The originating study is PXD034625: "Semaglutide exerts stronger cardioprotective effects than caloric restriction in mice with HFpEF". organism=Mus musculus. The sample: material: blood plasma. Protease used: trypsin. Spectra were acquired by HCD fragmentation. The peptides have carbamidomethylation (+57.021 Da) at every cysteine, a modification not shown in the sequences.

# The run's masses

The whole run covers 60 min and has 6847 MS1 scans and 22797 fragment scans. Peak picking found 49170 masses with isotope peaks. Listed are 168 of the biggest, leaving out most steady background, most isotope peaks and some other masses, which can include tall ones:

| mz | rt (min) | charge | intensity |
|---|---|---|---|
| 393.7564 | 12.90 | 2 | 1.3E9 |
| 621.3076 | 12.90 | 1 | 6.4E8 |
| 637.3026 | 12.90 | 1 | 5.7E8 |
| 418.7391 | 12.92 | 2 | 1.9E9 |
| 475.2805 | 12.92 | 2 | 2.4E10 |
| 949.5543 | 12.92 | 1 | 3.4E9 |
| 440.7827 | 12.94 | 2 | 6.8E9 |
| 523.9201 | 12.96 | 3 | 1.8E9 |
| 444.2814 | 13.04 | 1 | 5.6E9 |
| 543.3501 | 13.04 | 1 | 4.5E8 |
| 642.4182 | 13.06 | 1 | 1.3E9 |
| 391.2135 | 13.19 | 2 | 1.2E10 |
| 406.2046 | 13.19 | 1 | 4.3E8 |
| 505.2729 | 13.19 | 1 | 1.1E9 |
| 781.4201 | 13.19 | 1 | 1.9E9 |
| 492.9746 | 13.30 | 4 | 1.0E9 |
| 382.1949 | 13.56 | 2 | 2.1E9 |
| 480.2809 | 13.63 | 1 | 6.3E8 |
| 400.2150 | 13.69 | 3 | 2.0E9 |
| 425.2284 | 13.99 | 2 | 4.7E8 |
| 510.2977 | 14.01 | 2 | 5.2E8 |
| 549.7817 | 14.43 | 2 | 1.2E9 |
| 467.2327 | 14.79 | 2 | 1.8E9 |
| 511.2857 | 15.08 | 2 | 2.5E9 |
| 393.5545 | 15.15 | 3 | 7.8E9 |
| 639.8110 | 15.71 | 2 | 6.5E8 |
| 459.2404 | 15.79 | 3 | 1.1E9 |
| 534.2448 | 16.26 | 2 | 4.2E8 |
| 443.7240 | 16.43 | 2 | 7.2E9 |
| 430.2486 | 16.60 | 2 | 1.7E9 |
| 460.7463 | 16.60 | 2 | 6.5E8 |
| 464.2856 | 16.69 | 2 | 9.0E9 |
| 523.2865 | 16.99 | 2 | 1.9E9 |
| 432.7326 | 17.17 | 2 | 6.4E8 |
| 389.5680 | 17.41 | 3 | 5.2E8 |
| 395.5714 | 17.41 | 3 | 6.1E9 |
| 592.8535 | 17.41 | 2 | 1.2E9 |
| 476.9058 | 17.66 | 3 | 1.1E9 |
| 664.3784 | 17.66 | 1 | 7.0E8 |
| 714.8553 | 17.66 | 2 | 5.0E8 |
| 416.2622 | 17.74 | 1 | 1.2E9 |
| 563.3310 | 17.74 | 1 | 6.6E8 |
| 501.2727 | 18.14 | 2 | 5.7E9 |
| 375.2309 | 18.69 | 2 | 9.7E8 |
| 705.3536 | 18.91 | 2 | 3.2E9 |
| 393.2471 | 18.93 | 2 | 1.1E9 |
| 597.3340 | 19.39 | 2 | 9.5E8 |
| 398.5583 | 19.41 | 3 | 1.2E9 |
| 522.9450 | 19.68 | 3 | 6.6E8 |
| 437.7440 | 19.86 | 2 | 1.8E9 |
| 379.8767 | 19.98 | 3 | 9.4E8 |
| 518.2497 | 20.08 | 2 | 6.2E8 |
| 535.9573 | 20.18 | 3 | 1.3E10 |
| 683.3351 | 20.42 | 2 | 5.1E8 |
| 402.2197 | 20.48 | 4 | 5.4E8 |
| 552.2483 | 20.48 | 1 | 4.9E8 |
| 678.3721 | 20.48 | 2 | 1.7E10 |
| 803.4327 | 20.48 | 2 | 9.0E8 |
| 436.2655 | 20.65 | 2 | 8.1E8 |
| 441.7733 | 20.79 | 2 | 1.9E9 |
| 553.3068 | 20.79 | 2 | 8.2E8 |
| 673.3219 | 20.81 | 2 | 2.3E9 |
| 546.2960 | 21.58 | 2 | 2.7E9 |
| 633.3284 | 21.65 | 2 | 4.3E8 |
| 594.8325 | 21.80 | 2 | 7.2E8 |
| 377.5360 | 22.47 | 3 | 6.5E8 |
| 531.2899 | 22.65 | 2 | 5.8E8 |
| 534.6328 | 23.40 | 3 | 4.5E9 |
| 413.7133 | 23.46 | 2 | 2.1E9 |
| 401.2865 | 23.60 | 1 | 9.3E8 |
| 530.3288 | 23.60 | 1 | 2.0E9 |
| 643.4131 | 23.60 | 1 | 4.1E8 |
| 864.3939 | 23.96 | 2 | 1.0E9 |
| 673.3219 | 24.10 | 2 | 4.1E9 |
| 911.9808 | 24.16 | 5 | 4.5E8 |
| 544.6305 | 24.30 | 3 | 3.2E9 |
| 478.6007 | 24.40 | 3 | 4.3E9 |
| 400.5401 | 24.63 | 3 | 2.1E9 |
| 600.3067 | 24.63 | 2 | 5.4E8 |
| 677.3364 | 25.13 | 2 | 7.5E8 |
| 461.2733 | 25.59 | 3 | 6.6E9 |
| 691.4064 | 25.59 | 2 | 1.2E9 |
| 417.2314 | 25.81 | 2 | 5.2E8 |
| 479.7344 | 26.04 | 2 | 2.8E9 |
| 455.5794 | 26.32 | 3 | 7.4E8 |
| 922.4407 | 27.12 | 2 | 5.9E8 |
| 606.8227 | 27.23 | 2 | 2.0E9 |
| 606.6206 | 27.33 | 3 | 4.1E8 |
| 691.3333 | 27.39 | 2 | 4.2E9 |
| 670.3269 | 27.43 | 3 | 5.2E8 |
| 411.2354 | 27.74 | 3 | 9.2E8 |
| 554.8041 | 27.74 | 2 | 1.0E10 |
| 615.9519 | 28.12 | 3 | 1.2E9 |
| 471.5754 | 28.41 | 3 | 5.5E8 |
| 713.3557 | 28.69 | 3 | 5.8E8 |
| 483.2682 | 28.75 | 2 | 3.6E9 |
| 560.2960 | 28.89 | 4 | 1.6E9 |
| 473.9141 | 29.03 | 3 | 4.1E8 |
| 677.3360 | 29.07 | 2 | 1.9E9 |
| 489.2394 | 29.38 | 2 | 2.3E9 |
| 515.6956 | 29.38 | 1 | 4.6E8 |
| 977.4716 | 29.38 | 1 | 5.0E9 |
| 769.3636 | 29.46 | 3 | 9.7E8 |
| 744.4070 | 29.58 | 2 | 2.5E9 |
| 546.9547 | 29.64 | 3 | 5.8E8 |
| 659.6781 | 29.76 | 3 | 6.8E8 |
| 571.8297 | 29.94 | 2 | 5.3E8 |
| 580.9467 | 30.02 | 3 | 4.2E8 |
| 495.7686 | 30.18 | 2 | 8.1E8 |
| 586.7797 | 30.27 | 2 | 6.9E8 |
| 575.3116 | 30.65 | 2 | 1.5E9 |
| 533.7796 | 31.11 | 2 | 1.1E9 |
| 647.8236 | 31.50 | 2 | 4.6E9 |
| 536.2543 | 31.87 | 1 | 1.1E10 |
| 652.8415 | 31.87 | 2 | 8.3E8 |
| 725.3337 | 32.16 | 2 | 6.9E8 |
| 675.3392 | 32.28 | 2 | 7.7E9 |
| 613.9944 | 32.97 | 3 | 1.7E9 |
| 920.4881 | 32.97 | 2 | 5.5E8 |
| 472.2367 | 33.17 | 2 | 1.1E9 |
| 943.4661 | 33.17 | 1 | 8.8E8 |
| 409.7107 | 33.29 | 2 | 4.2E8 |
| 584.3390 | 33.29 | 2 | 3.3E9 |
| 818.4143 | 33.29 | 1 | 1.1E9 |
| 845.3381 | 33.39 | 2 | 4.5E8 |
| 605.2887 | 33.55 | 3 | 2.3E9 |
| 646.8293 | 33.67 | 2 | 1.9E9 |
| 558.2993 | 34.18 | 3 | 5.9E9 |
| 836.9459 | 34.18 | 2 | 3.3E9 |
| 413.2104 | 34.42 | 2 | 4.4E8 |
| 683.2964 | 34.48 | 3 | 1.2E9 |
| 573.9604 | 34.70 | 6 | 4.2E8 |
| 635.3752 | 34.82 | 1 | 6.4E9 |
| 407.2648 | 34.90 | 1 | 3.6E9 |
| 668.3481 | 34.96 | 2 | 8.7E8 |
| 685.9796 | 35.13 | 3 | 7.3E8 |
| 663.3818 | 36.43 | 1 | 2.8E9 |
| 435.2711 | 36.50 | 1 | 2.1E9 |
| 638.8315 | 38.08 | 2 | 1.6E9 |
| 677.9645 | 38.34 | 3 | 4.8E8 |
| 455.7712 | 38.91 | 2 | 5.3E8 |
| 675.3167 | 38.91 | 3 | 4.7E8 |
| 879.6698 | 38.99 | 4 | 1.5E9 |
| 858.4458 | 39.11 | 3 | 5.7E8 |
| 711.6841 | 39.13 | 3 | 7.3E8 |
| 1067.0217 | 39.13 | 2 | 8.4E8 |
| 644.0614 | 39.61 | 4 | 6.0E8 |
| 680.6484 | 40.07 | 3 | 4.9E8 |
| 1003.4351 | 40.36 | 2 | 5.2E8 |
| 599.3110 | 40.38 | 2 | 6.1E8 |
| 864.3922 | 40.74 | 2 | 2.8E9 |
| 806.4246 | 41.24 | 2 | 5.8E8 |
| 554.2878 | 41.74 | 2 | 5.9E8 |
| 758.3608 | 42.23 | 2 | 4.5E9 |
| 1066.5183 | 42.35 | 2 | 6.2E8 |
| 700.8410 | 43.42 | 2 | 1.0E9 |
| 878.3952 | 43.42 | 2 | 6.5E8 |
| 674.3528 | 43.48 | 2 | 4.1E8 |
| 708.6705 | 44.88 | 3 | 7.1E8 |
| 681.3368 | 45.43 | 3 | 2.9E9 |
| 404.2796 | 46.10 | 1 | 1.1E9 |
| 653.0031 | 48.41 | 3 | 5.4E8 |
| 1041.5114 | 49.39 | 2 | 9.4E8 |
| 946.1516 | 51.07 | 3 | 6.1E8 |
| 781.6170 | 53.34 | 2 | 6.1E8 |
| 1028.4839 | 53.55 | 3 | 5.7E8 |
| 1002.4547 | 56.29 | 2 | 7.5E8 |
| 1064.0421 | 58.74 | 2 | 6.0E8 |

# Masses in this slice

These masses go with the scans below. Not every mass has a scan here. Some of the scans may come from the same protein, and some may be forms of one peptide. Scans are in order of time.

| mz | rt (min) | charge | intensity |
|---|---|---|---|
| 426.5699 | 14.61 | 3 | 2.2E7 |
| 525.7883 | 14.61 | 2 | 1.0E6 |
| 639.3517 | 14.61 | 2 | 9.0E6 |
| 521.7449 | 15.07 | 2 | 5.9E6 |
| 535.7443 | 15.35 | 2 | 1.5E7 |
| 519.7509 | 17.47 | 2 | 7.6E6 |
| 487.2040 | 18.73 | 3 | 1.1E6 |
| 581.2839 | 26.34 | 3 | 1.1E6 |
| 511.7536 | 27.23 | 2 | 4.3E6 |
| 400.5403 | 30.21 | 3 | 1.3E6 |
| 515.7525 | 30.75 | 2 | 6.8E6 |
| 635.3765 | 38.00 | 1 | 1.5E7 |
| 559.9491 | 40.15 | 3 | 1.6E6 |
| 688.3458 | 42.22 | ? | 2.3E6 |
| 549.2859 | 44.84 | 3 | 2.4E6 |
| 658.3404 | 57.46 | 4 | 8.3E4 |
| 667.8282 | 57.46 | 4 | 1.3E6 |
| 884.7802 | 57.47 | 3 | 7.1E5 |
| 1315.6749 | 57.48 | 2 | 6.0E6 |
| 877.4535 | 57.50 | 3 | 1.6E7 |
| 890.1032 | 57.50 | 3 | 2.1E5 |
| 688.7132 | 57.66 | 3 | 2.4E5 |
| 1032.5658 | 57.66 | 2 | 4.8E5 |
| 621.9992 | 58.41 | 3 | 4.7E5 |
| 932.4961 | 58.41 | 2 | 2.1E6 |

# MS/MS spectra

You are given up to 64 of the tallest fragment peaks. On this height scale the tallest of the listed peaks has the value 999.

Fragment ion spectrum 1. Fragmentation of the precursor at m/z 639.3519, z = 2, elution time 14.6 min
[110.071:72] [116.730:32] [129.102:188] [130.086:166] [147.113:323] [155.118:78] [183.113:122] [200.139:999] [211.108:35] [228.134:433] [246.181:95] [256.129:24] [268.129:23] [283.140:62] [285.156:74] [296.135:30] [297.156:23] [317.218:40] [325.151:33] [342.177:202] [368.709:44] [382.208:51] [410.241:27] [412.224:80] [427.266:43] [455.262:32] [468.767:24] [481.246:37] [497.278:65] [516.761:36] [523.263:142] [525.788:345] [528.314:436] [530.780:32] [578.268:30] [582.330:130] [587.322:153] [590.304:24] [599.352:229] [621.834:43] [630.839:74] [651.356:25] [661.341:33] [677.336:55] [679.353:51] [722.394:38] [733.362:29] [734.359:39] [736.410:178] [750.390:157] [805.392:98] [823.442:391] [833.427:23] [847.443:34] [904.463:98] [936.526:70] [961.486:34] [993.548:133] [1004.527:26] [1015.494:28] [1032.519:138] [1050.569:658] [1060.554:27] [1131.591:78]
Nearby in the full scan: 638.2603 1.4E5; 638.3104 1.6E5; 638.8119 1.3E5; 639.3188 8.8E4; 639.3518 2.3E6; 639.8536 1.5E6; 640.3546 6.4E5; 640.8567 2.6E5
Candidate: NLGGISHAPNAVK [99%]
Fragment ions:
147.113 y1+
246.181 y2+
317.218 y3+
528.314 y5+
599.352 y6+
736.410 y7+
368.709 y7++
823.442 y8+
412.224 y8++
936.526 y9+
468.767 y9++
993.548 y10+
497.278 y10++
1050.569 y11+
525.788 y11++
582.330 y12++
228.134 b2+
285.156 b3+
342.177 b4+
455.262 b5+
679.353 b7+
750.390 b8+
847.443 b9+
961.486 b10+
481.246 b10++
1032.519 b11+
516.761 b11++
1131.591 b12+
129.102 y1-H2O+
130.086 y1-NH3+
211.108 b2-NH3+
268.129 b3-NH3+
325.151 b4-NH3+
661.341 b7-H2O+
733.362 b8-NH3+
1015.494 b11-NH3+
200.139 a2+
427.266 a5+
651.356 a7+
722.394 a8+
1004.527 a11+
630.839 precursor-NH3++
283.140 internal APN
296.135 internal SHA
382.208 internal PNAV
110.071 imm(H)

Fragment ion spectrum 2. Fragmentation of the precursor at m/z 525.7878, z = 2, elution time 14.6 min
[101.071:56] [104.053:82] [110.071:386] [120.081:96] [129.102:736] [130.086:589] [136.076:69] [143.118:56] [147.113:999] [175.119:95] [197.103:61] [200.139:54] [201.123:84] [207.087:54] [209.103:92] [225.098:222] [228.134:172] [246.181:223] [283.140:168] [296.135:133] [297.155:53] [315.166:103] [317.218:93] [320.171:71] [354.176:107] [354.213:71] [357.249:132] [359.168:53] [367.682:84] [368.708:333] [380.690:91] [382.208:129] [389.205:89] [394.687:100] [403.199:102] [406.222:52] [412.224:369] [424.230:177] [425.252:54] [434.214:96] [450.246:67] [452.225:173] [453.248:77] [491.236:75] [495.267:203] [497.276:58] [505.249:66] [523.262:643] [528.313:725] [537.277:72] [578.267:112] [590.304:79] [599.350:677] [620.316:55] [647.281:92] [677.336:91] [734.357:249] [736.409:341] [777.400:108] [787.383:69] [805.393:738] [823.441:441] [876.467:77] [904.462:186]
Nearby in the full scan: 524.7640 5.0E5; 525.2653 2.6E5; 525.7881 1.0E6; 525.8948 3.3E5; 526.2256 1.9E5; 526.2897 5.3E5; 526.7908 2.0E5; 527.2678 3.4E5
Against scan 1, this peptide measures about 227.13 Da lighter. The two peak together, so the shorter may have broken off the longer in the ion source. The peaks in common include scan 1's y3+, y5+, y6+, y7+, y7++, y8+, y8++ and y10++. Moved by the same mass: that scan's b5+ to 228.134 (b3+ here), b7+ to 452.225 (b5+ here), b8+ to 523.262 (b6+ here), b9+ to 620.316 (b7+ here), b10+ to 734.357 (b8+ here).
Candidate: GGISHAPNAVK [99%]
Fragment ions:
147.113 y1+
246.181 y2+
317.218 y3+
528.313 y5+
599.350 y6+
736.409 y7+
368.708 y7++
823.441 y8+
412.224 y8++
497.276 y10++
228.134 b3+
315.166 b4+
452.225 b5+
523.262 b6+
620.316 b7+
734.357 b8+
367.682 b8++
805.393 b9+
403.199 b9++
904.462 b10+
129.102 y1-H2O+
130.086 y1-NH3+
297.155 b4-H2O+
434.214 b5-H2O+
505.249 b6-H2O+
359.168 b8-NH3++
787.383 b9-H2O+
394.687 b9-NH3++
200.139 a3+
424.230 a5+
495.267 a6+
777.400 a9+
876.467 a10+
197.103 internal SH-CO
201.123 internal IS
207.087 internal SH-H2O
209.103 internal HA
225.098 internal SH
283.140 internal APN
296.135 internal SHA
354.176 internal APNA
382.208 internal PNAV
110.071 imm(H)

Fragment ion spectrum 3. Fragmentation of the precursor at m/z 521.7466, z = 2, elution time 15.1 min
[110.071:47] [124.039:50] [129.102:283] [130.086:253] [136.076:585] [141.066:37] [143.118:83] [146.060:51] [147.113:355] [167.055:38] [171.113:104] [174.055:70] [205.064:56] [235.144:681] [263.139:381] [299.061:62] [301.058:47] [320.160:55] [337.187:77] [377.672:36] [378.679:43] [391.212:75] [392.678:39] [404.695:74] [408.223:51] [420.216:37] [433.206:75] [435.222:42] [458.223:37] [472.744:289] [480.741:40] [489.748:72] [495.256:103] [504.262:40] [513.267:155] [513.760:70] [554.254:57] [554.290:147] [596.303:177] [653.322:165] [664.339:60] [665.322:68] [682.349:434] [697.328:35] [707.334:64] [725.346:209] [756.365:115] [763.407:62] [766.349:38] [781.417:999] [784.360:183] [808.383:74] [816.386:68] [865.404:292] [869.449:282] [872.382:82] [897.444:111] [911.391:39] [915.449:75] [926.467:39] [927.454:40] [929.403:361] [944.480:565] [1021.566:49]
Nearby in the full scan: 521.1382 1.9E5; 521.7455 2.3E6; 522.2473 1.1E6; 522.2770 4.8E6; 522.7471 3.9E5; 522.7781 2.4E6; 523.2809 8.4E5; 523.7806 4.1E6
Candidate: LGM[Oxidation]ETSAW[Trp->Kynurenin]K [90%]
Fragment ions:
147.113 y1+
337.187 y2+
408.223 y3+
495.256 y4+
596.303 y5+
725.346 y6+
872.382 y7+
929.403 y8+
171.113 b2+
129.102 y1-H2O+
130.086 y1-NH3+
320.160 y2-NH3+
707.334 y6-H2O+
808.383 y7-CH4SO+
865.404 y8-CH4SO+
911.391 y8-H2O+
143.118 a2+
489.748 precursor-CH4SO++

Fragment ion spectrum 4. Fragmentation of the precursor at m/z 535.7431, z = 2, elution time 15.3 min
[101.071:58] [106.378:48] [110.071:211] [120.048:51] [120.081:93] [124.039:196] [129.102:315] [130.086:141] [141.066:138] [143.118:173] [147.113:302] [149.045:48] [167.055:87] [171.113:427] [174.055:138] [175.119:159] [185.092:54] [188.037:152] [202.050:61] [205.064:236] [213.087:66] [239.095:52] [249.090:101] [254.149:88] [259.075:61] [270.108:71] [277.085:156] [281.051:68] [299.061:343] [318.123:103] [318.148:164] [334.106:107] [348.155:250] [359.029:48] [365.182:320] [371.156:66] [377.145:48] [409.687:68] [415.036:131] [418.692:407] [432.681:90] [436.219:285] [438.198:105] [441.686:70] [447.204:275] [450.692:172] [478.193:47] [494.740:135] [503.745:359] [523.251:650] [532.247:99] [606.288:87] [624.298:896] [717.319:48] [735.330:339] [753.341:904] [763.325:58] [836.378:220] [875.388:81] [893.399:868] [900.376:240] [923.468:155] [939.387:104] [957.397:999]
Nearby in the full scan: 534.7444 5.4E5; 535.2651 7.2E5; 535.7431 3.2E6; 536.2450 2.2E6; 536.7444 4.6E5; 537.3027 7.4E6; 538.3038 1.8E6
Compared with scan 3, this peptide measures about 27.99 Da heavier. The peaks in common include scan 3's b2+ and y1+. Shifted by that mass: that scan's y2+ to 365.182, y3+ to 436.219, y4+ to 523.251, y5+ to 624.298, y6+ to 753.341.
Candidate: LGM[Oxidation]ETSAW[Dioxidation]K [90%]
Fragment ions:
147.113 y1+
365.182 y2+
436.219 y3+
523.251 y4+
624.298 y5+
753.341 y6+
900.376 y7+
450.692 y7++
957.397 y8+
171.113 b2+
318.148 b3+
129.102 y1-H2O+
130.086 y1-NH3+
348.155 y2-NH3+
606.288 y5-H2O+
735.330 y6-H2O+
836.378 y7-CH4SO+
418.692 y7-CH4SO++
441.686 y7-H2O++
893.399 y8-CH4SO+
939.387 y8-H2O+
254.149 b3-CH4SO+
143.118 a2+
503.745 precursor-CH4SO++
205.064 internal GM[Oxidation]
249.090 internal M[Oxidation]E-CO
259.075 internal M[Oxidation]E-H2O
277.085 internal M[Oxidation]E
334.106 internal GM[Oxidation]E
377.145 internal SAW[Dioxidation]
478.193 internal TSAW[Dioxidation]

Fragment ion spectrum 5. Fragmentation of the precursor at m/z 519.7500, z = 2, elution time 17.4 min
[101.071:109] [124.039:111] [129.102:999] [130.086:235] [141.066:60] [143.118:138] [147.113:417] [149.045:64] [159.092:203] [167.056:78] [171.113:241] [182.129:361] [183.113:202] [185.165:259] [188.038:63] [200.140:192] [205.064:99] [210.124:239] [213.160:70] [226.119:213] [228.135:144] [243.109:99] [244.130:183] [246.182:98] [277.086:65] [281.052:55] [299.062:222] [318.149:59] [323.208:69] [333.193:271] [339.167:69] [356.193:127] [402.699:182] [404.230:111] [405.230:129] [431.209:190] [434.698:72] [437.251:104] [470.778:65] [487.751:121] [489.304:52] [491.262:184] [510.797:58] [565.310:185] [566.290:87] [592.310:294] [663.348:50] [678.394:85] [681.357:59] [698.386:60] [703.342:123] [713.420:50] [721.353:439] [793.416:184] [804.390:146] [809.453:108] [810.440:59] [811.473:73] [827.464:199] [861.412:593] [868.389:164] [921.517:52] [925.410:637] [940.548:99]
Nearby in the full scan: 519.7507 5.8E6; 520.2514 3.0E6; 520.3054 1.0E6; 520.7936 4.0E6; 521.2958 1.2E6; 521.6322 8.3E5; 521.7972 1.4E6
Compared with scan 3, the neutral mass is about 3.99 Da lighter. Shared peaks include scan 3's b2+ and y1+. Shifted by that mass: scan 3's y2+ to 333.193, y3+ to 404.230, y4+ to 491.262, y5+ to 592.310, y6+ to 721.353.
Candidate: LGM[Oxidation]ETSAWK [99%]
Fragment ions:
147.113 y1+
333.193 y2+
404.230 y3+
491.262 y4+
592.310 y5+
721.353 y6+
868.389 y7+
434.698 y7++
925.410 y8+
171.113 b2+
318.149 b3+
129.102 y1-H2O+
130.086 y1-NH3+
703.342 y6-H2O+
804.390 y7-CH4SO+
402.699 y7-CH4SO++
861.412 y8-CH4SO+
143.118 a2+
487.751 precursor-CH4SO++
159.092 imm(W)

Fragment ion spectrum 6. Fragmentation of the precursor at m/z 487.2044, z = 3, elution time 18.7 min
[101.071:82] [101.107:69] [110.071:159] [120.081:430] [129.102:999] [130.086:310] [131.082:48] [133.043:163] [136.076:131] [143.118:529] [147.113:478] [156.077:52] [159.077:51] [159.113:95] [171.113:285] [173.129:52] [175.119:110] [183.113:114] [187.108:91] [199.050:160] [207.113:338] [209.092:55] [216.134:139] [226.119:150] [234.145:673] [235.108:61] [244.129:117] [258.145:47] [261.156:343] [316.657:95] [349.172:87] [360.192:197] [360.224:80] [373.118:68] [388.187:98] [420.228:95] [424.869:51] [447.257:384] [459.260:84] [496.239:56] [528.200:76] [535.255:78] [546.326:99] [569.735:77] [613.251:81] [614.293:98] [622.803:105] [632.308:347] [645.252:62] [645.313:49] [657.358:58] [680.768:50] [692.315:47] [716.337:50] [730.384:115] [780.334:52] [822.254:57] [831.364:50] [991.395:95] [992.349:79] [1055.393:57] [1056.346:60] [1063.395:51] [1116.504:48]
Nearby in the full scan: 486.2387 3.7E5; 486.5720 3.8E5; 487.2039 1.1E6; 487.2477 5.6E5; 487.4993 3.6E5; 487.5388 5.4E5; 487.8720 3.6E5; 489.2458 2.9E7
Candidate: VASFCDHM[Oxidation]FN[Deamidated]SK [90%] / VASFCDH[Oxidation]MFN[Deamidated]SK [10%]
The fragments leave the site open.
Fragment ions (top candidate):
147.113 y1+
234.145 y2+
349.172 y3+
496.239 y4+
780.334 y6+
1055.393 y8+
528.200 y8++
645.252 y10++
680.768 y11++
171.113 b2+
258.145 b3+
129.102 y1-H2O+
130.086 y1-NH3+
216.134 y2-H2O+
716.337 y6-CH4SO+
831.364 y7-CH4SO+
991.395 y8-CH4SO+
613.251 y10-CH4SO++
143.118 a2+
101.107 imm(K)
110.071 imm(H)
120.081 imm(F)
133.043 imm(C(cam))

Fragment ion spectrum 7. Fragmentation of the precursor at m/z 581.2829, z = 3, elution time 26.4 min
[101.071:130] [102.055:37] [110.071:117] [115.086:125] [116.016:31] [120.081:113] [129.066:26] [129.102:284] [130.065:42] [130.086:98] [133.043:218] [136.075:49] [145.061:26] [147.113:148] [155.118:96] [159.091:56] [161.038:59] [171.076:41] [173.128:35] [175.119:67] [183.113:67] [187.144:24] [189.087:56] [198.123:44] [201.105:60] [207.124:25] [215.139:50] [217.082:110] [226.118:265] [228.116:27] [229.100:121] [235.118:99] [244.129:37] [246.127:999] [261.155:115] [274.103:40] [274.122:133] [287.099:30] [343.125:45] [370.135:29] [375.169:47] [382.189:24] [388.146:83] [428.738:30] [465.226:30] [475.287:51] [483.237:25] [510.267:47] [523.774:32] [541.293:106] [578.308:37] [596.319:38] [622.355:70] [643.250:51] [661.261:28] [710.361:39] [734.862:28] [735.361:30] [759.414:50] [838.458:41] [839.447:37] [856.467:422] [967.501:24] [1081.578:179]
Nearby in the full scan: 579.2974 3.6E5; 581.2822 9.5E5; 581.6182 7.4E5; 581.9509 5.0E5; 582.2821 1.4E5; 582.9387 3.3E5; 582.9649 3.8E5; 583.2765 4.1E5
Candidate: CLTDGNPQPHFTINK [99%]
Fragment ions:
147.113 y1+
261.155 y2+
475.287 y4+
622.355 y5+
759.414 y6+
856.467 y7+
428.738 y7++
1081.578 y9+
541.293 y9++
734.862 y13++
274.122 b2+
375.169 b3+
661.261 b6+
129.102 y1-H2O+
130.086 y1-NH3+
244.129 y2-NH3+
838.458 y7-H2O+
839.447 y7-NH3+
967.501 y8-NH3+
643.250 b6-H2O+
133.043 a1+
246.127 a2+
187.144 internal LT-CO
189.087 internal TD-CO
198.123 internal PQ-CO
207.124 internal PH-CO
215.139 internal LT
217.082 internal TD
226.118 internal PQ
235.118 internal PH
274.103 internal TDG
287.099 internal DGN
382.189 internal PHF
388.146 internal TDGN
483.237 internal PHFT
596.319 internal PHFTI
710.361 internal PHFTIN
101.071 imm(Q)
110.071 imm(H)
120.081 imm(F)
735.361 y13++ iso1

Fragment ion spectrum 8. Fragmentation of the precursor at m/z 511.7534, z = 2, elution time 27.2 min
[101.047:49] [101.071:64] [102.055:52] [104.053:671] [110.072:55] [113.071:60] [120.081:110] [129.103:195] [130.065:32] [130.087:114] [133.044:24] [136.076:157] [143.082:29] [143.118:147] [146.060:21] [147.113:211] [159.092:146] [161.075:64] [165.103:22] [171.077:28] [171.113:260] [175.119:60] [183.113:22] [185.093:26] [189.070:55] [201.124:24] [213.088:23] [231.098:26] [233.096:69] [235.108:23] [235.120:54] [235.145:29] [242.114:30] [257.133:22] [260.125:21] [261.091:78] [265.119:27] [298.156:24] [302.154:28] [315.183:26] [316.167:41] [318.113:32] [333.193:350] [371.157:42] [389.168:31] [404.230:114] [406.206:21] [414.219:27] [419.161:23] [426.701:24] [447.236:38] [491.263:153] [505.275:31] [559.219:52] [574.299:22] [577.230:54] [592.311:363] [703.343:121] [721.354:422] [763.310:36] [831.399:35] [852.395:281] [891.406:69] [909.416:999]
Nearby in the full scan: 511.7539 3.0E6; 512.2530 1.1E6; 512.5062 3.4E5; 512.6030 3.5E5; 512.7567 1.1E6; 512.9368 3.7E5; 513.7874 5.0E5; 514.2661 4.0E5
Relative to scan 5, this peptide measures about 15.99 Da lighter. Shared peaks include that scan's b2+, y1+, y2+, y3+, y4+, y5+ and y6+. Moved by the same mass, divided by the ion's charge: scan 5's b3+ to 302.154, y7+ to 852.395, y7++ to 426.701, y8+ to 909.416.
Candidate: LGMETSAWK [99%]
Fragment ions:
147.113 y1+
333.193 y2+
404.230 y3+
491.263 y4+
592.311 y5+
721.354 y6+
852.395 y7+
426.701 y7++
909.416 y8+
171.113 b2+
302.154 b3+
129.103 y1-H2O+
130.087 y1-NH3+
315.183 y2-H2O+
316.167 y2-NH3+
574.299 y5-H2O+
703.343 y6-H2O+
891.406 y8-H2O+
143.118 a2+
161.075 internal GM-CO
189.070 internal GM
213.088 internal ET-H2O
231.098 internal ET
233.096 internal ME-CO
242.114 internal TSA-H2O
260.125 internal TSA
261.091 internal ME
318.113 internal GME
389.168 internal ETSA
419.161 internal GMET
102.055 imm(E)
104.053 imm(M)
159.092 imm(W)

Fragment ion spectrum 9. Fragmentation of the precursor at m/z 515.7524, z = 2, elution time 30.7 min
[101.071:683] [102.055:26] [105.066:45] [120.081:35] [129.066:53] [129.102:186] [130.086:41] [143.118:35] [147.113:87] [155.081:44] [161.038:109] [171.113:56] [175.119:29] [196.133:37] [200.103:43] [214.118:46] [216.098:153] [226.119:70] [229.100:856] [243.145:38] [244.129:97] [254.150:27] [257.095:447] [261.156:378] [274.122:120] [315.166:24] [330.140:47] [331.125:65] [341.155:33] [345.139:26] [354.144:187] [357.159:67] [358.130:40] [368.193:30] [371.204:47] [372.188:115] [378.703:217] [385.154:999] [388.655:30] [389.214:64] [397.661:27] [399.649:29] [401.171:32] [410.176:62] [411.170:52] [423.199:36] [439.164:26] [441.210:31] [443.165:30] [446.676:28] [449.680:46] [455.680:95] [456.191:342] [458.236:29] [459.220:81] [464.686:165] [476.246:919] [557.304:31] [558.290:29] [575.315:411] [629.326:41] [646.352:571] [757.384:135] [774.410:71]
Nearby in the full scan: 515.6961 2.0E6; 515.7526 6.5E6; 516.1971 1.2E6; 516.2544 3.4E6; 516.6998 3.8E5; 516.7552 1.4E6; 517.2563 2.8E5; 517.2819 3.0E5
Candidate: CIQ[Ammonia-loss]AVSQNK [45%]
Fragment ions:
147.113 y1+
261.156 y2+
389.214 y3+
476.246 y4+
575.315 y5+
646.352 y6+
757.384 y7+
274.122 b2+
385.154 b3+
456.191 b4+
129.102 y1-H2O+
130.086 y1-NH3+
243.145 y2-H2O+
244.129 y2-NH3+
371.204 y3-H2O+
372.188 y3-NH3+
458.236 y4-H2O+
459.220 y4-NH3+
557.304 y5-H2O+
558.290 y5-NH3+
629.326 y6-NH3+
315.166 y6-NH3++
439.164 b4-NH3+
357.159 a3+
143.118 internal AV-CO
171.113 internal AV
216.098 internal SQ
330.140 internal SQN
101.071 imm(Q)

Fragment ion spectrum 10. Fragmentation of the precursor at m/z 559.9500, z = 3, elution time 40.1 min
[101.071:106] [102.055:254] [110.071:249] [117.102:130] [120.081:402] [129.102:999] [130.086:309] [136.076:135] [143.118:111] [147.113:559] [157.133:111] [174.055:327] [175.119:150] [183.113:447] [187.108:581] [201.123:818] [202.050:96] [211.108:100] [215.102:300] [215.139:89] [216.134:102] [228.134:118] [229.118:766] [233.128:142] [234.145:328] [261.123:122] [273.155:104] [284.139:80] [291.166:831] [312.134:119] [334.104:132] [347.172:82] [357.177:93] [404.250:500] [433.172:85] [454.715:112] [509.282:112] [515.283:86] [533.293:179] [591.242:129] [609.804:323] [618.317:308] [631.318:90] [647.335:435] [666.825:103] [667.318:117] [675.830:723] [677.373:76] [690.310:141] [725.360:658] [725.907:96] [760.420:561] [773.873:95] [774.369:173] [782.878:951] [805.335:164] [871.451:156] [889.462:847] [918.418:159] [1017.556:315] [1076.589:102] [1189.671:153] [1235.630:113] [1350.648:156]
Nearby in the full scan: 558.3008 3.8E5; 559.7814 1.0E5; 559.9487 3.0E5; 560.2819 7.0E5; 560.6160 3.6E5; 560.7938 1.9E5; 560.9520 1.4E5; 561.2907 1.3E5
Candidate: LDVDW[Dioxidation]KELNELGSK [90%]
Fragment ions:
147.113 y1+
234.145 y2+
291.166 y3+
404.250 y4+
533.293 y5+
647.335 y6+
760.420 y7+
889.462 y8+
1017.556 y9+
509.282 y9++
1235.630 y10+
618.317 y10++
1350.648 y11+
675.830 y11++
725.360 y12++
782.878 y13++
229.118 b2+
918.418 b7+
129.102 y1-H2O+
130.086 y1-NH3+
216.134 y2-H2O+
273.155 y3-H2O+
515.283 y5-H2O+
871.451 y8-H2O+
609.804 y10-NH3++
666.825 y11-H2O++
667.318 y11-NH3++
773.873 y13-H2O++
774.369 y13-NH3++
211.108 b2-H2O+
201.123 a2+
187.108 internal DV-CO
215.102 internal DV
228.134 internal LN
334.104 internal DW[Dioxidation]
347.172 internal W[Dioxidation]K
357.177 internal ELN
433.172 internal VDW[Dioxidation]
591.242 internal DW[Dioxidation]KE
102.055 imm(E)

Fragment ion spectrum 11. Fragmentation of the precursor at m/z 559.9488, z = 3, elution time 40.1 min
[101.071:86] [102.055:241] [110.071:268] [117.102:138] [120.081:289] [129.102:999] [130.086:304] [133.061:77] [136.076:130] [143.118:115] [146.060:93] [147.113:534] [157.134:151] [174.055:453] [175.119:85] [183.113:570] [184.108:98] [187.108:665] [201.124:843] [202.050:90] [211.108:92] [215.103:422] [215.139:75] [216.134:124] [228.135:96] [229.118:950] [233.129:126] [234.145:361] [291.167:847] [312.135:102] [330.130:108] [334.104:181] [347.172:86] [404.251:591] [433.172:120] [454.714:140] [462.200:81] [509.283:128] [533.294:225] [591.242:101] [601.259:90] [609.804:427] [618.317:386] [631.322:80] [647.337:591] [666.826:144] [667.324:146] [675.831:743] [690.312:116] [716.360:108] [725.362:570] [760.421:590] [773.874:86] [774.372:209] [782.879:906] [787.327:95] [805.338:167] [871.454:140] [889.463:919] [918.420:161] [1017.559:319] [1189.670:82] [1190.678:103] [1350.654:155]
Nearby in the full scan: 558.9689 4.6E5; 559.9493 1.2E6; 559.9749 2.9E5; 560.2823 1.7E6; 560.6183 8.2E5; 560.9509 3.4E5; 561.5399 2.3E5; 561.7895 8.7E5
Same precursor as scan 10 and at about the same time. Shared peaks include that scan's y8+, y9+, y9++, y10++, y11+, y11++, y12++ and y13++.
Candidate: LDVDW[Dioxidation]KELNELGSK [90%]
Fragment ions:
147.113 y1+
234.145 y2+
291.167 y3+
404.251 y4+
533.294 y5+
647.337 y6+
760.421 y7+
889.463 y8+
1017.559 y9+
509.283 y9++
618.317 y10++
1350.654 y11+
675.831 y11++
725.362 y12++
782.879 y13++
229.118 b2+
918.420 b7+
129.102 y1-H2O+
130.086 y1-NH3+
216.134 y2-H2O+
871.454 y8-H2O+
609.804 y10-NH3++
666.826 y11-H2O++
667.324 y11-NH3++
716.360 y12-H2O++
773.874 y13-H2O++
774.372 y13-NH3++
211.108 b2-H2O+
201.124 a2+
187.108 internal DV-CO
215.103 internal DV
228.135 internal LN
330.130 internal DVD
334.104 internal DW[Dioxidation]
347.172 internal W[Dioxidation]K
433.172 internal VDW[Dioxidation]
462.200 internal DW[Dioxidation]K
591.242 internal DW[Dioxidation]KE
102.055 imm(E)

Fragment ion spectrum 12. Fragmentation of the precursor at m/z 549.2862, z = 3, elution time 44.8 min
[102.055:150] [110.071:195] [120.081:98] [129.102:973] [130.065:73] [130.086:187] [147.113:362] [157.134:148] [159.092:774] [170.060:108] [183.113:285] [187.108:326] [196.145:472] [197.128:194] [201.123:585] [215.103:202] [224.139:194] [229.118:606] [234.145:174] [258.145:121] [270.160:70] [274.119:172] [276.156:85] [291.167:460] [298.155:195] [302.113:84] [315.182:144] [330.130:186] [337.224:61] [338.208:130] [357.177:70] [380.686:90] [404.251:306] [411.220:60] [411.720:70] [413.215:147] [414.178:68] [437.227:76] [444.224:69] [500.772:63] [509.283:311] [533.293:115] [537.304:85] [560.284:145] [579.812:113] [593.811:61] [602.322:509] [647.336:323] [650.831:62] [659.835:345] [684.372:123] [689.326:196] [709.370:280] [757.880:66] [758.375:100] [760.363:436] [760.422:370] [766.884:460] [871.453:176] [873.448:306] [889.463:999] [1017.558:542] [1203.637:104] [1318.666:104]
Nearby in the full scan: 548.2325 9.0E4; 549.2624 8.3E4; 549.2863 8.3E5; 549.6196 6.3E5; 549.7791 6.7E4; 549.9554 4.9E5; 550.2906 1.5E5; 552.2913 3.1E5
Compared with scan 11, this peptide measures about 31.99 Da lighter. Shared peaks include scan 11's y3+, y4+, y5+, y6+, y7+, y8+, y9+ and y9++. Moved by the same mass, divided by the ion's charge: scan 11's y10++ to 602.322, y11+ to 1318.666, y11++ to 659.835, y12++ to 709.370, y13++ to 766.884.
Candidate: LDVDWKELNELGSK [99%]
Fragment ions:
147.113 y1+
234.145 y2+
291.167 y3+
404.251 y4+
533.293 y5+
647.336 y6+
760.422 y7+
889.463 y8+
1017.558 y9+
509.283 y9++
1203.637 y10+
602.322 y10++
1318.666 y11+
659.835 y11++
709.370 y12++
766.884 y13++
229.118 b2+
129.102 y1-H2O+
130.086 y1-NH3+
258.145 y5-H2O++
871.453 y8-H2O+
500.772 y9-NH3++
593.811 y10-NH3++
650.831 y11-H2O++
757.880 y13-H2O++
758.375 y13-NH3++
201.123 a2+
187.108 internal DV-CO
215.103 internal DV
274.119 internal DW-CO
302.113 internal DW
315.182 internal WK
330.130 internal DVD
357.177 internal ELN
444.224 internal WKE
102.055 imm(E)
159.092 imm(W)

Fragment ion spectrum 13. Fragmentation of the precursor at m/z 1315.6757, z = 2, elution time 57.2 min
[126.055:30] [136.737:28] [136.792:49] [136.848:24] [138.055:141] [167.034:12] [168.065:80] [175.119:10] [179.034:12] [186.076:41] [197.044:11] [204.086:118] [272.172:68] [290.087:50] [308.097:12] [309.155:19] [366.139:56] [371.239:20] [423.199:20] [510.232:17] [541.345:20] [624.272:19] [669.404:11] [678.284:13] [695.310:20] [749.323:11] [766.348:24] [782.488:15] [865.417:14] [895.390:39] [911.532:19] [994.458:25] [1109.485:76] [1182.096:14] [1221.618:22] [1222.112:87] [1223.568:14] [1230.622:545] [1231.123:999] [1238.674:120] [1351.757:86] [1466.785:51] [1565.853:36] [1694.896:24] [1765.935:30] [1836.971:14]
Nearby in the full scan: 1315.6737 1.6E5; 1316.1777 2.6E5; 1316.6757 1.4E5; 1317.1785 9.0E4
Candidate: AVPPNNSNAAEVDLPTEELQGLVPR [99%]
Fragment ions:
175.119 y1+
272.172 y2+
371.239 y3+
541.345 y5+
669.404 y6+
782.488 y7+
911.532 y8+
1238.674 y11+
1351.757 y12+
1466.785 y13+
1565.853 y14+
1694.896 y15+
1765.935 y16+
1836.971 y17+
1182.096 y22++
1230.622 y23++
865.417 b9+
1221.618 y23-H2O++
1222.112 y23-NH3++
309.155 internal PPN
423.199 internal PPNN
510.232 internal PPNNS
624.272 internal PPNNSN
1231.123 y23++ iso1

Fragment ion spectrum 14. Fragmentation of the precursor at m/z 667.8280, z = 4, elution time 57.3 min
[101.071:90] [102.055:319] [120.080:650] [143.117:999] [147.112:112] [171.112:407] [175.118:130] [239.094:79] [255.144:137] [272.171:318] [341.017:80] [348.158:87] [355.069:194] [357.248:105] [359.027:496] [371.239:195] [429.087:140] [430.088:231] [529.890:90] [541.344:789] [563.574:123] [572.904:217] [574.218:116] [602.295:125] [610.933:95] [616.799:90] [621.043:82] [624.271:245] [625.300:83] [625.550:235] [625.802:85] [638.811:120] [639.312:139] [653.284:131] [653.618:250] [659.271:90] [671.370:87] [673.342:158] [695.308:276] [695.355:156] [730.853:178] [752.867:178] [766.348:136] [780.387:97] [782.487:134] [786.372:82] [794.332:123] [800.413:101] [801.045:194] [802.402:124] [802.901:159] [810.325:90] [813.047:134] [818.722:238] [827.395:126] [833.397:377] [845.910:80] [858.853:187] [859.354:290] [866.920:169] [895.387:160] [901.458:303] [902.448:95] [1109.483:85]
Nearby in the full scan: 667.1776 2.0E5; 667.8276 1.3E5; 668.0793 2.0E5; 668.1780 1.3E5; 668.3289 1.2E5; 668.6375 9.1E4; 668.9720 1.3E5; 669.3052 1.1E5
Against scan 13, the neutral mass is about 37.95 Da heavier. Shared peaks include scan 13's y1+, y2+, y3+, y5+ and y7+.
Candidate: AVPPNNSNAAEVDLPTEELQGLVPR plus a calcium ion in place of two protons (+37.947 Da), site not determined [90%]
Fragment ions:
175.118 y1+
272.171 y2+
371.239 y3+
541.344 y5+
782.487 y7+
638.811 y11++
695.355 y12++
752.867 y13++
802.402 y14++
866.920 y15++
902.448 y16++
625.300 y23++++
171.112 b2+
255.144 y2-NH3+
143.117 a2+
624.271 internal PPNNSN
101.071 imm(Q)
102.055 imm(E)
625.550 y23++++ iso1
625.802 y23++++ iso2
639.312 y11++ iso1
802.901 y14++ iso1

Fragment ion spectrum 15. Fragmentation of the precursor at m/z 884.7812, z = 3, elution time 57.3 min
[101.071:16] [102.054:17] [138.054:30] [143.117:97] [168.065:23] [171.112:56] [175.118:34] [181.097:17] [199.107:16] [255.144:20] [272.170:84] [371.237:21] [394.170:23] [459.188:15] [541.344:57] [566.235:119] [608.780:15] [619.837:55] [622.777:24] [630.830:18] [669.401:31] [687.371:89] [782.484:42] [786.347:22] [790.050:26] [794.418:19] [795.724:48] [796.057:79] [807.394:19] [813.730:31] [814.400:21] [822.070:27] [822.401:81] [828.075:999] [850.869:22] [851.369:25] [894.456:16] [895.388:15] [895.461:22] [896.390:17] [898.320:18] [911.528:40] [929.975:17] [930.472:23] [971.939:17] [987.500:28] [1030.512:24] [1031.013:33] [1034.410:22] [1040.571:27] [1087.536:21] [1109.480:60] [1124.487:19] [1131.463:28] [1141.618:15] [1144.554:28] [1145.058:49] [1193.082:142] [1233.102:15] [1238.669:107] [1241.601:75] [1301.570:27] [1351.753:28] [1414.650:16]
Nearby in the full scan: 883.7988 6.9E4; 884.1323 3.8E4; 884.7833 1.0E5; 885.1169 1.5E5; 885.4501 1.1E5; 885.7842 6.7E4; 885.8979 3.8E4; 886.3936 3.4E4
Against scan 13, this peptide measures about 21.98 Da heavier. Recurring here: that scan's y2+, y3+, y5+, y6+, y7+, y8+, y11+ and y12+. Shifted by that mass, divided by the ion's charge: scan 13's y22++ to 1193.082, y23++ to 1241.601.
Candidate: AVPPNNSNAAEVDLPTEELQGLVPR with a sodium ion in place of a proton (+21.982 Da); the site is not settled [90%]
Fragment ions:
175.118 y1+
272.170 y2+
371.237 y3+
541.344 y5+
669.401 y6+
782.484 y7+
911.528 y8+
1040.571 y9+
1141.618 y10+
1238.669 y11+
619.837 y11++
1351.753 y12+
794.418 y14++
894.456 y16++
929.975 y17++
1030.512 y19++
1087.536 y20++
1144.554 y21++
1193.082 y22++
795.724 y22+++
1241.601 y23++
828.075 y23+++
171.112 b2+
1301.570 b13+
1414.650 b14+
255.144 y2-NH3+
1233.102 y23-NH3++
143.117 a2+
101.071 imm(Q)
102.054 imm(E)
796.057 y22+++ iso1
930.472 y17++ iso1
1031.013 y19++ iso1
1145.058 y21++ iso1

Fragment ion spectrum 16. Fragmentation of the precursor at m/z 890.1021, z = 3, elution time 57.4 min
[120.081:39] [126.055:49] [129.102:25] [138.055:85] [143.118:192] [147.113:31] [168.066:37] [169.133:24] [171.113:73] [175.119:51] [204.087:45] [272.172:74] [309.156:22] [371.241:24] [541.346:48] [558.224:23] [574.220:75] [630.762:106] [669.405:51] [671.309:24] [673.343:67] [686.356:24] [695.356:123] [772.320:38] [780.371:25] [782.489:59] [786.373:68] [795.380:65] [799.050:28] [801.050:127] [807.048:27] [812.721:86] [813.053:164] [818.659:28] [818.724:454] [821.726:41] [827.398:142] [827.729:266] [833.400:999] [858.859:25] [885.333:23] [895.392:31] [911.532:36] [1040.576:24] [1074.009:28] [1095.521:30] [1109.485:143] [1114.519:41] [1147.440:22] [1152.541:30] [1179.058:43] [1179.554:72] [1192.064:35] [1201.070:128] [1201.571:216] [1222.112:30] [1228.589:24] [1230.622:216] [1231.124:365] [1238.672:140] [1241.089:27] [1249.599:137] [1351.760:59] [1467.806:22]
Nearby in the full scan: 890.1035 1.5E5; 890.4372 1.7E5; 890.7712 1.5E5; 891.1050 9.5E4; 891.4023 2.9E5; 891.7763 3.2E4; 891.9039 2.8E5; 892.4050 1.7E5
Same neutral mass as scan 14, at another charge and at about the same time. A modification may sit on another residue here, which would move the fragments between the two sites. Shared peaks include scan 14's b2+, y1+, y2+, y3+, y5+ and y7+.
Candidate: AVPPNNSNAAEVDLPTEELQGLVPR with a calcium ion in place of two protons (+37.947 Da); the site is not settled [90%]
Fragment ions:
175.119 y1+
272.172 y2+
371.241 y3+
541.346 y5+
669.405 y6+
782.489 y7+
911.532 y8+
1040.576 y9+
1238.672 y11+
1351.760 y12+
1095.521 y20++
1152.541 y21++
1201.070 y22++
801.050 y22+++
1249.599 y23++
833.400 y23+++
171.113 b2+
1192.064 y22-H2O++
1241.089 y23-NH3++
143.118 a2+
309.156 internal PPN
1201.571 y22++ iso1

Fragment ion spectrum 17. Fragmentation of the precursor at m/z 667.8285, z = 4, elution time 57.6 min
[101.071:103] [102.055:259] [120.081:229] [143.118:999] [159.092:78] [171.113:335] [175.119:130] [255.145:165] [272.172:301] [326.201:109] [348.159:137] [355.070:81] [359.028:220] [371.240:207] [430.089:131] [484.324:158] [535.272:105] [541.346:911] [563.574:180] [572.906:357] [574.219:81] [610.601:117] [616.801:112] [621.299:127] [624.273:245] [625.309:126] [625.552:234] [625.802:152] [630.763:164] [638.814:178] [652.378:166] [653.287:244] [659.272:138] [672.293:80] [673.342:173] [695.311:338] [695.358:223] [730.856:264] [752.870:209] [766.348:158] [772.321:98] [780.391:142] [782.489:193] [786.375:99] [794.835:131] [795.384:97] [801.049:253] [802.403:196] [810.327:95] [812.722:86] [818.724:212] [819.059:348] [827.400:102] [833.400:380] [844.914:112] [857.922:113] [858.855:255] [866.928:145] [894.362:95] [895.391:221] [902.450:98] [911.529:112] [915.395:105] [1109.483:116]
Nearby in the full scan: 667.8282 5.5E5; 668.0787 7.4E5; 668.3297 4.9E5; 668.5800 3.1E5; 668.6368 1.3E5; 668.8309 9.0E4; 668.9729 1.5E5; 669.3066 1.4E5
Candidate: no peptide assigned

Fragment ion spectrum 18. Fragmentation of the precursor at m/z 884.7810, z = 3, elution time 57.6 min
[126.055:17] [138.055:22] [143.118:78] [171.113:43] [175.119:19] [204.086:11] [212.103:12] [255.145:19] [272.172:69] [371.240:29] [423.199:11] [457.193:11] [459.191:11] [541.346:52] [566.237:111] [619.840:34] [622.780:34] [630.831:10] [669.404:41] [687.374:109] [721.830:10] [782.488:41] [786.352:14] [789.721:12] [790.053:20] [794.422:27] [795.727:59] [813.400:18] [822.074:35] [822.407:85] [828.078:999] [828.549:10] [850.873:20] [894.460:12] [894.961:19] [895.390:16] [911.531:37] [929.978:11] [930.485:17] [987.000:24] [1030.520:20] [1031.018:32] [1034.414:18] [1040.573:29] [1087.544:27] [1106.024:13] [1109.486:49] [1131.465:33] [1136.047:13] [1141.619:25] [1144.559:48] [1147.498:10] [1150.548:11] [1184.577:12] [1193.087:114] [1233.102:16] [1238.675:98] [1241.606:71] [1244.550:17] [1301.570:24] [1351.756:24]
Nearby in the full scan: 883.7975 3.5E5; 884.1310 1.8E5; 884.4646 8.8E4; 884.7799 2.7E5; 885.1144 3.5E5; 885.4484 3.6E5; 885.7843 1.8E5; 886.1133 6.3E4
Same precursor as scan 15 and at about the same time. Shared peaks include scan 15's y17++, y19++, y20++, y21++, y22++, y22+++, y23++ and y23+++.
Candidate: AVPPNNSNAAEVDLPTEELQGLVPR and a sodium ion in place of a proton (+21.982 Da), position not fixed by the fragments [90%]
Fragment ions:
175.119 y1+
272.172 y2+
371.240 y3+
541.346 y5+
669.404 y6+
782.488 y7+
911.531 y8+
1040.573 y9+
1141.619 y10+
1238.675 y11+
619.840 y11++
1351.756 y12+
794.422 y14++
894.460 y16++
929.978 y17++
987.000 y18++
1030.520 y19++
1087.544 y20++
1144.559 y21++
1193.087 y22++
795.727 y22+++
1241.606 y23++
828.078 y23+++
171.113 b2+
1301.570 b13+
255.145 y2-NH3+
1136.047 y21-NH3++
1184.577 y22-NH3++
1233.102 y23-NH3++
143.118 a2+
423.199 internal PPNN
457.193 internal PTEE
894.961 y16++ iso1
930.485 y17++ iso1
1031.018 y19++ iso1

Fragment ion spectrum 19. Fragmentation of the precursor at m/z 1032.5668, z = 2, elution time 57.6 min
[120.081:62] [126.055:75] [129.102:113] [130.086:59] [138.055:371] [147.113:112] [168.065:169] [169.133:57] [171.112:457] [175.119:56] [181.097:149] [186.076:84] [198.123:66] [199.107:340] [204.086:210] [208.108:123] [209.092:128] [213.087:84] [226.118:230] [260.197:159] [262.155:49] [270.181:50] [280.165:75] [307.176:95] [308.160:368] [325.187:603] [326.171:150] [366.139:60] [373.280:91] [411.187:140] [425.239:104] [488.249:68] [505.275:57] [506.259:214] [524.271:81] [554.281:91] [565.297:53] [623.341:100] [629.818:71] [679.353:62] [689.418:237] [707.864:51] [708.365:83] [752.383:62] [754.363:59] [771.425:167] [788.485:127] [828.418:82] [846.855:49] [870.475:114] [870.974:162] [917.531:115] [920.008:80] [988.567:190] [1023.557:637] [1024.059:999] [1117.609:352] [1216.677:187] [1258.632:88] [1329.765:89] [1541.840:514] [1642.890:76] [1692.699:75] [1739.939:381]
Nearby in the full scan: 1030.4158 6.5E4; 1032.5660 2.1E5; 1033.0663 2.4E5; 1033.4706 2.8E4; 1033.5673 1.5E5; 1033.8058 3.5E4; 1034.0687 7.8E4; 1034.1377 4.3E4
Candidate: QPVPTPDLVEAEVGSTALLK [99%]
Fragment ions:
147.113 y1+
260.197 y2+
373.280 y3+
689.418 y7+
788.485 y8+
917.531 y9+
988.567 y10+
1117.609 y11+
1216.677 y12+
1329.765 y13+
1541.840 y15+
771.425 y15++
1642.890 y16+
1739.939 y17+
870.475 y17++
920.008 y18++
226.118 b2+
325.187 b3+
129.102 y1-H2O+
130.086 y1-NH3+
208.108 b2-H2O+
209.092 b2-NH3+
307.176 b3-H2O+
308.160 b3-NH3+
505.275 b5-H2O+
506.259 b5-NH3+
1258.632 b12-H2O+
198.123 a2+
1023.557 precursor-H2O++
1024.059 precursor-NH3++
171.112 internal PT-CO
181.097 internal PT-H2O
199.107 internal PT
213.087 internal PD
326.171 internal PDL
411.187 internal PTPD
425.239 internal PDLV
524.271 internal PTPDL
554.281 internal PDLVE
623.341 internal PTPDLV
870.974 y17++ iso1

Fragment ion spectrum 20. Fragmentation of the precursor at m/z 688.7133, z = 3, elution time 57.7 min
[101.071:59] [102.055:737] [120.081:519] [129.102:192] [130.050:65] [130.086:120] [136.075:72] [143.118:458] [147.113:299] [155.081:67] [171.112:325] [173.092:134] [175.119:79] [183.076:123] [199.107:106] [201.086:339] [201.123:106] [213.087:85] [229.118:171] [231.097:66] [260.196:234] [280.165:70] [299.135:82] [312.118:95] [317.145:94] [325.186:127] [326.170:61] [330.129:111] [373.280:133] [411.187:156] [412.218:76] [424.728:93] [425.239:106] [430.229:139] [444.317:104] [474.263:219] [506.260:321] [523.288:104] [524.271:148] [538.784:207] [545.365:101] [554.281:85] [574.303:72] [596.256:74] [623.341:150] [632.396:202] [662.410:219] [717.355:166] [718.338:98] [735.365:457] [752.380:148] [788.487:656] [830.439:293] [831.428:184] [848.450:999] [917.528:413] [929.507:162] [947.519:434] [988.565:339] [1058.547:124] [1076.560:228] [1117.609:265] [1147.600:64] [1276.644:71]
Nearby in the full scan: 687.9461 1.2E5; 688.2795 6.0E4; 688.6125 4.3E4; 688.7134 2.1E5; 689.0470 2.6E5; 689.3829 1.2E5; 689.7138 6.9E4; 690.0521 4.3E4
The same neutral mass as scan 19, at another charge and at about the same time. Recurring here: that scan's b3+, y1+, y2+, y3+, y8+, y9+, y10+ and y11+.
Candidate: QPVPTPDLVEAEVGSTALLK [99%]
Fragment ions:
147.113 y1+
260.196 y2+
373.280 y3+
444.317 y4+
545.365 y5+
632.396 y6+
788.487 y8+
917.528 y9+
988.565 y10+
1117.609 y11+
325.186 b3+
523.288 b5+
735.365 b7+
848.450 b8+
947.519 b9+
1076.560 b10+
1147.600 b11+
1276.644 b12+
129.102 y1-H2O+
130.086 y1-NH3+
506.260 b5-NH3+
717.355 b7-H2O+
718.338 b7-NH3+
830.439 b8-H2O+
831.428 b8-NH3+
929.507 b9-H2O+
1058.547 b10-H2O+
101.071 a1+
155.081 internal TA-H2O
171.112 internal PT-CO
173.092 internal TA
183.076 internal EA-H2O
199.107 internal PT
201.086 internal EA
201.123 internal DL-CO
213.087 internal PD
229.118 internal DL
312.118 internal EAE-H2O
317.145 internal GSTA
326.170 internal PDL
330.129 internal EAE
411.187 internal PTPD
425.239 internal PDLV
524.271 internal PTPDL
554.281 internal PDLVE
623.341 internal PTPDLV
102.055 imm(E)

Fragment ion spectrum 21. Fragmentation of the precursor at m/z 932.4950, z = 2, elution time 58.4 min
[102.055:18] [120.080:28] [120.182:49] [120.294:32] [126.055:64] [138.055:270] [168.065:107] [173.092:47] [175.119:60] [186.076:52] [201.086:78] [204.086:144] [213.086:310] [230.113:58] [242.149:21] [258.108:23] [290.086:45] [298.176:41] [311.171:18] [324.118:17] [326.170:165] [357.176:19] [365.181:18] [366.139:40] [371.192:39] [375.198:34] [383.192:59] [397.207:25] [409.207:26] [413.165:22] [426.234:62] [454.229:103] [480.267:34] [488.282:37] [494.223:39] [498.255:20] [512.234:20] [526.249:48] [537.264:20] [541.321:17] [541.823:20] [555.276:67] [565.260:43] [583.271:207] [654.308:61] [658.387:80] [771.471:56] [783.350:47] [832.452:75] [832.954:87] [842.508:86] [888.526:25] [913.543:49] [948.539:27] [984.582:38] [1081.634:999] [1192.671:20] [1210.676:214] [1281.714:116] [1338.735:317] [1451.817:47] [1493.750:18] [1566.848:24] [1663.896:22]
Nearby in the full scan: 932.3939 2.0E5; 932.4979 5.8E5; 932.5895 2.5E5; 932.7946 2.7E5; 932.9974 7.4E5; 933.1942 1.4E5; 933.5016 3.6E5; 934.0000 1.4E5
Candidate: AEPDLGAEPAAALGLLAER [99%]
Fragment ions:
175.119 y1+
375.198 y3+
488.282 y4+
658.387 y6+
771.471 y7+
842.508 y8+
913.543 y9+
984.582 y10+
1081.634 y11+
541.321 y11++
1210.676 y12+
1281.714 y13+
1338.735 y14+
1451.817 y15+
1566.848 y16+
1663.896 y17+
832.452 y17++
201.086 b2+
413.165 b4+
526.249 b5+
583.271 b6+
654.308 b7+
783.350 b8+
1192.671 y12-H2O+
565.260 b6-H2O+
173.092 a2+
498.255 a5+
555.276 a6+
213.086 internal PD
242.149 internal LGA
258.108 internal GAE
311.171 internal PAAA
326.170 internal PDL
357.176 internal DLGA
371.192 internal LGAE
383.192 internal PDLG
454.229 internal PDLGA
102.055 imm(E)
541.823 y11++ iso1
832.954 y17++ iso1

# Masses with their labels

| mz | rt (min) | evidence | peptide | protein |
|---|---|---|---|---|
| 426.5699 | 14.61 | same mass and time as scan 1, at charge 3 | NLGGISHAPNAVK | Ggh |
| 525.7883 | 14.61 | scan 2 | GGISHAPNAVK | Ggh |
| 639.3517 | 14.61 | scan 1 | NLGGISHAPNAVK | Ggh |
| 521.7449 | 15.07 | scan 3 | LGM[Oxidation]ETSAW[Trp->Kynurenin]K | Complement C2 (B8JJN0) |
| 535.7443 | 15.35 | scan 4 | LGM[Oxidation]ETSAW[Dioxidation]K | Complement C2 (B8JJN0) |
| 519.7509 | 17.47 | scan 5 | LGM[Oxidation]ETSAWK | Complement C2 (B8JJN0) |
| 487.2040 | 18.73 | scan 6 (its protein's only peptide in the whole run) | VASFCDHM[Oxidation]FN[Deamidated]SK (site uncertain) | C1qc (rests on one peptide) |
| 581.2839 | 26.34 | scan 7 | CLTDGNPQPHFTINK | Mcam |
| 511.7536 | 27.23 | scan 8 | LGMETSAWK | Complement C2 (B8JJN0) |
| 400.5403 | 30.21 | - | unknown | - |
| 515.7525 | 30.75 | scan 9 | CIQ[Ammonia-loss]AVSQNK (only a guess) | Complement C2 (B8JJN0), if the peptide is right |
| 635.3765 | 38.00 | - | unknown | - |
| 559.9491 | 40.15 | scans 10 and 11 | LDVDW[Dioxidation]KELNELGSK | Complement C2 (B8JJN0) |
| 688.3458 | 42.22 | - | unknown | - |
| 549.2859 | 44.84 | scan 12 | LDVDWKELNELGSK | Complement C2 (B8JJN0) |
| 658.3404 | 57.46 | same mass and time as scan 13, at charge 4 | AVPPNNSNAAEVDLPTEELQGLVPR | F13a1 |
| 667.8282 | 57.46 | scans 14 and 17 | AVPPNNSNAAEVDLPTEELQGLVPR and a calcium ion in place of two protons (+37.947 Da), position not fixed by the fragments | F13a1 |
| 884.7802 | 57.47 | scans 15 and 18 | AVPPNNSNAAEVDLPTEELQGLVPR with a sodium ion in place of a proton (+21.982 Da); the site is not settled | F13a1 |
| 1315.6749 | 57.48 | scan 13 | AVPPNNSNAAEVDLPTEELQGLVPR | F13a1 |
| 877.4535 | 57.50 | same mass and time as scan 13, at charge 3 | AVPPNNSNAAEVDLPTEELQGLVPR | F13a1 |
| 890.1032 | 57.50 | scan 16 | AVPPNNSNAAEVDLPTEELQGLVPR plus a calcium ion in place of two protons (+37.947 Da), site not determined | F13a1 |
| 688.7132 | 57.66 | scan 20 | QPVPTPDLVEAEVGSTALLK | Mcam |
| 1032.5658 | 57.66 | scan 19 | QPVPTPDLVEAEVGSTALLK | Mcam |
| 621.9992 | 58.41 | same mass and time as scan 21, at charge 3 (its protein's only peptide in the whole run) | AEPDLGAEPAAALGLLAER | Angptl6 (rests on one peptide) |
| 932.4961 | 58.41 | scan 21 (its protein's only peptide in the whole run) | AEPDLGAEPAAALGLLAER | Angptl6 (rests on one peptide) |

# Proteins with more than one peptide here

- Scans 1 and 2: 2 peptides of Gamma-glutamyl hydrolase (Ggh, Q9Z0L8). These scans cover residues 253-265 of its 317 residues.
- Scans 3, 4, 5, 8, 10, 11 and 12: 2 peptides of Complement C2 (Gm20547, B8JJN0). These scans cover residues 211-219 and 270-283 of its 1276 residues. Scan 9 may belong here too.
- Scans 7, 19 and 20: 2 peptides of Cell surface glycoprotein MUC18 (Mcam, Q8R2Y2). These scans cover residues 30-49 and 274-288 of its 648 residues.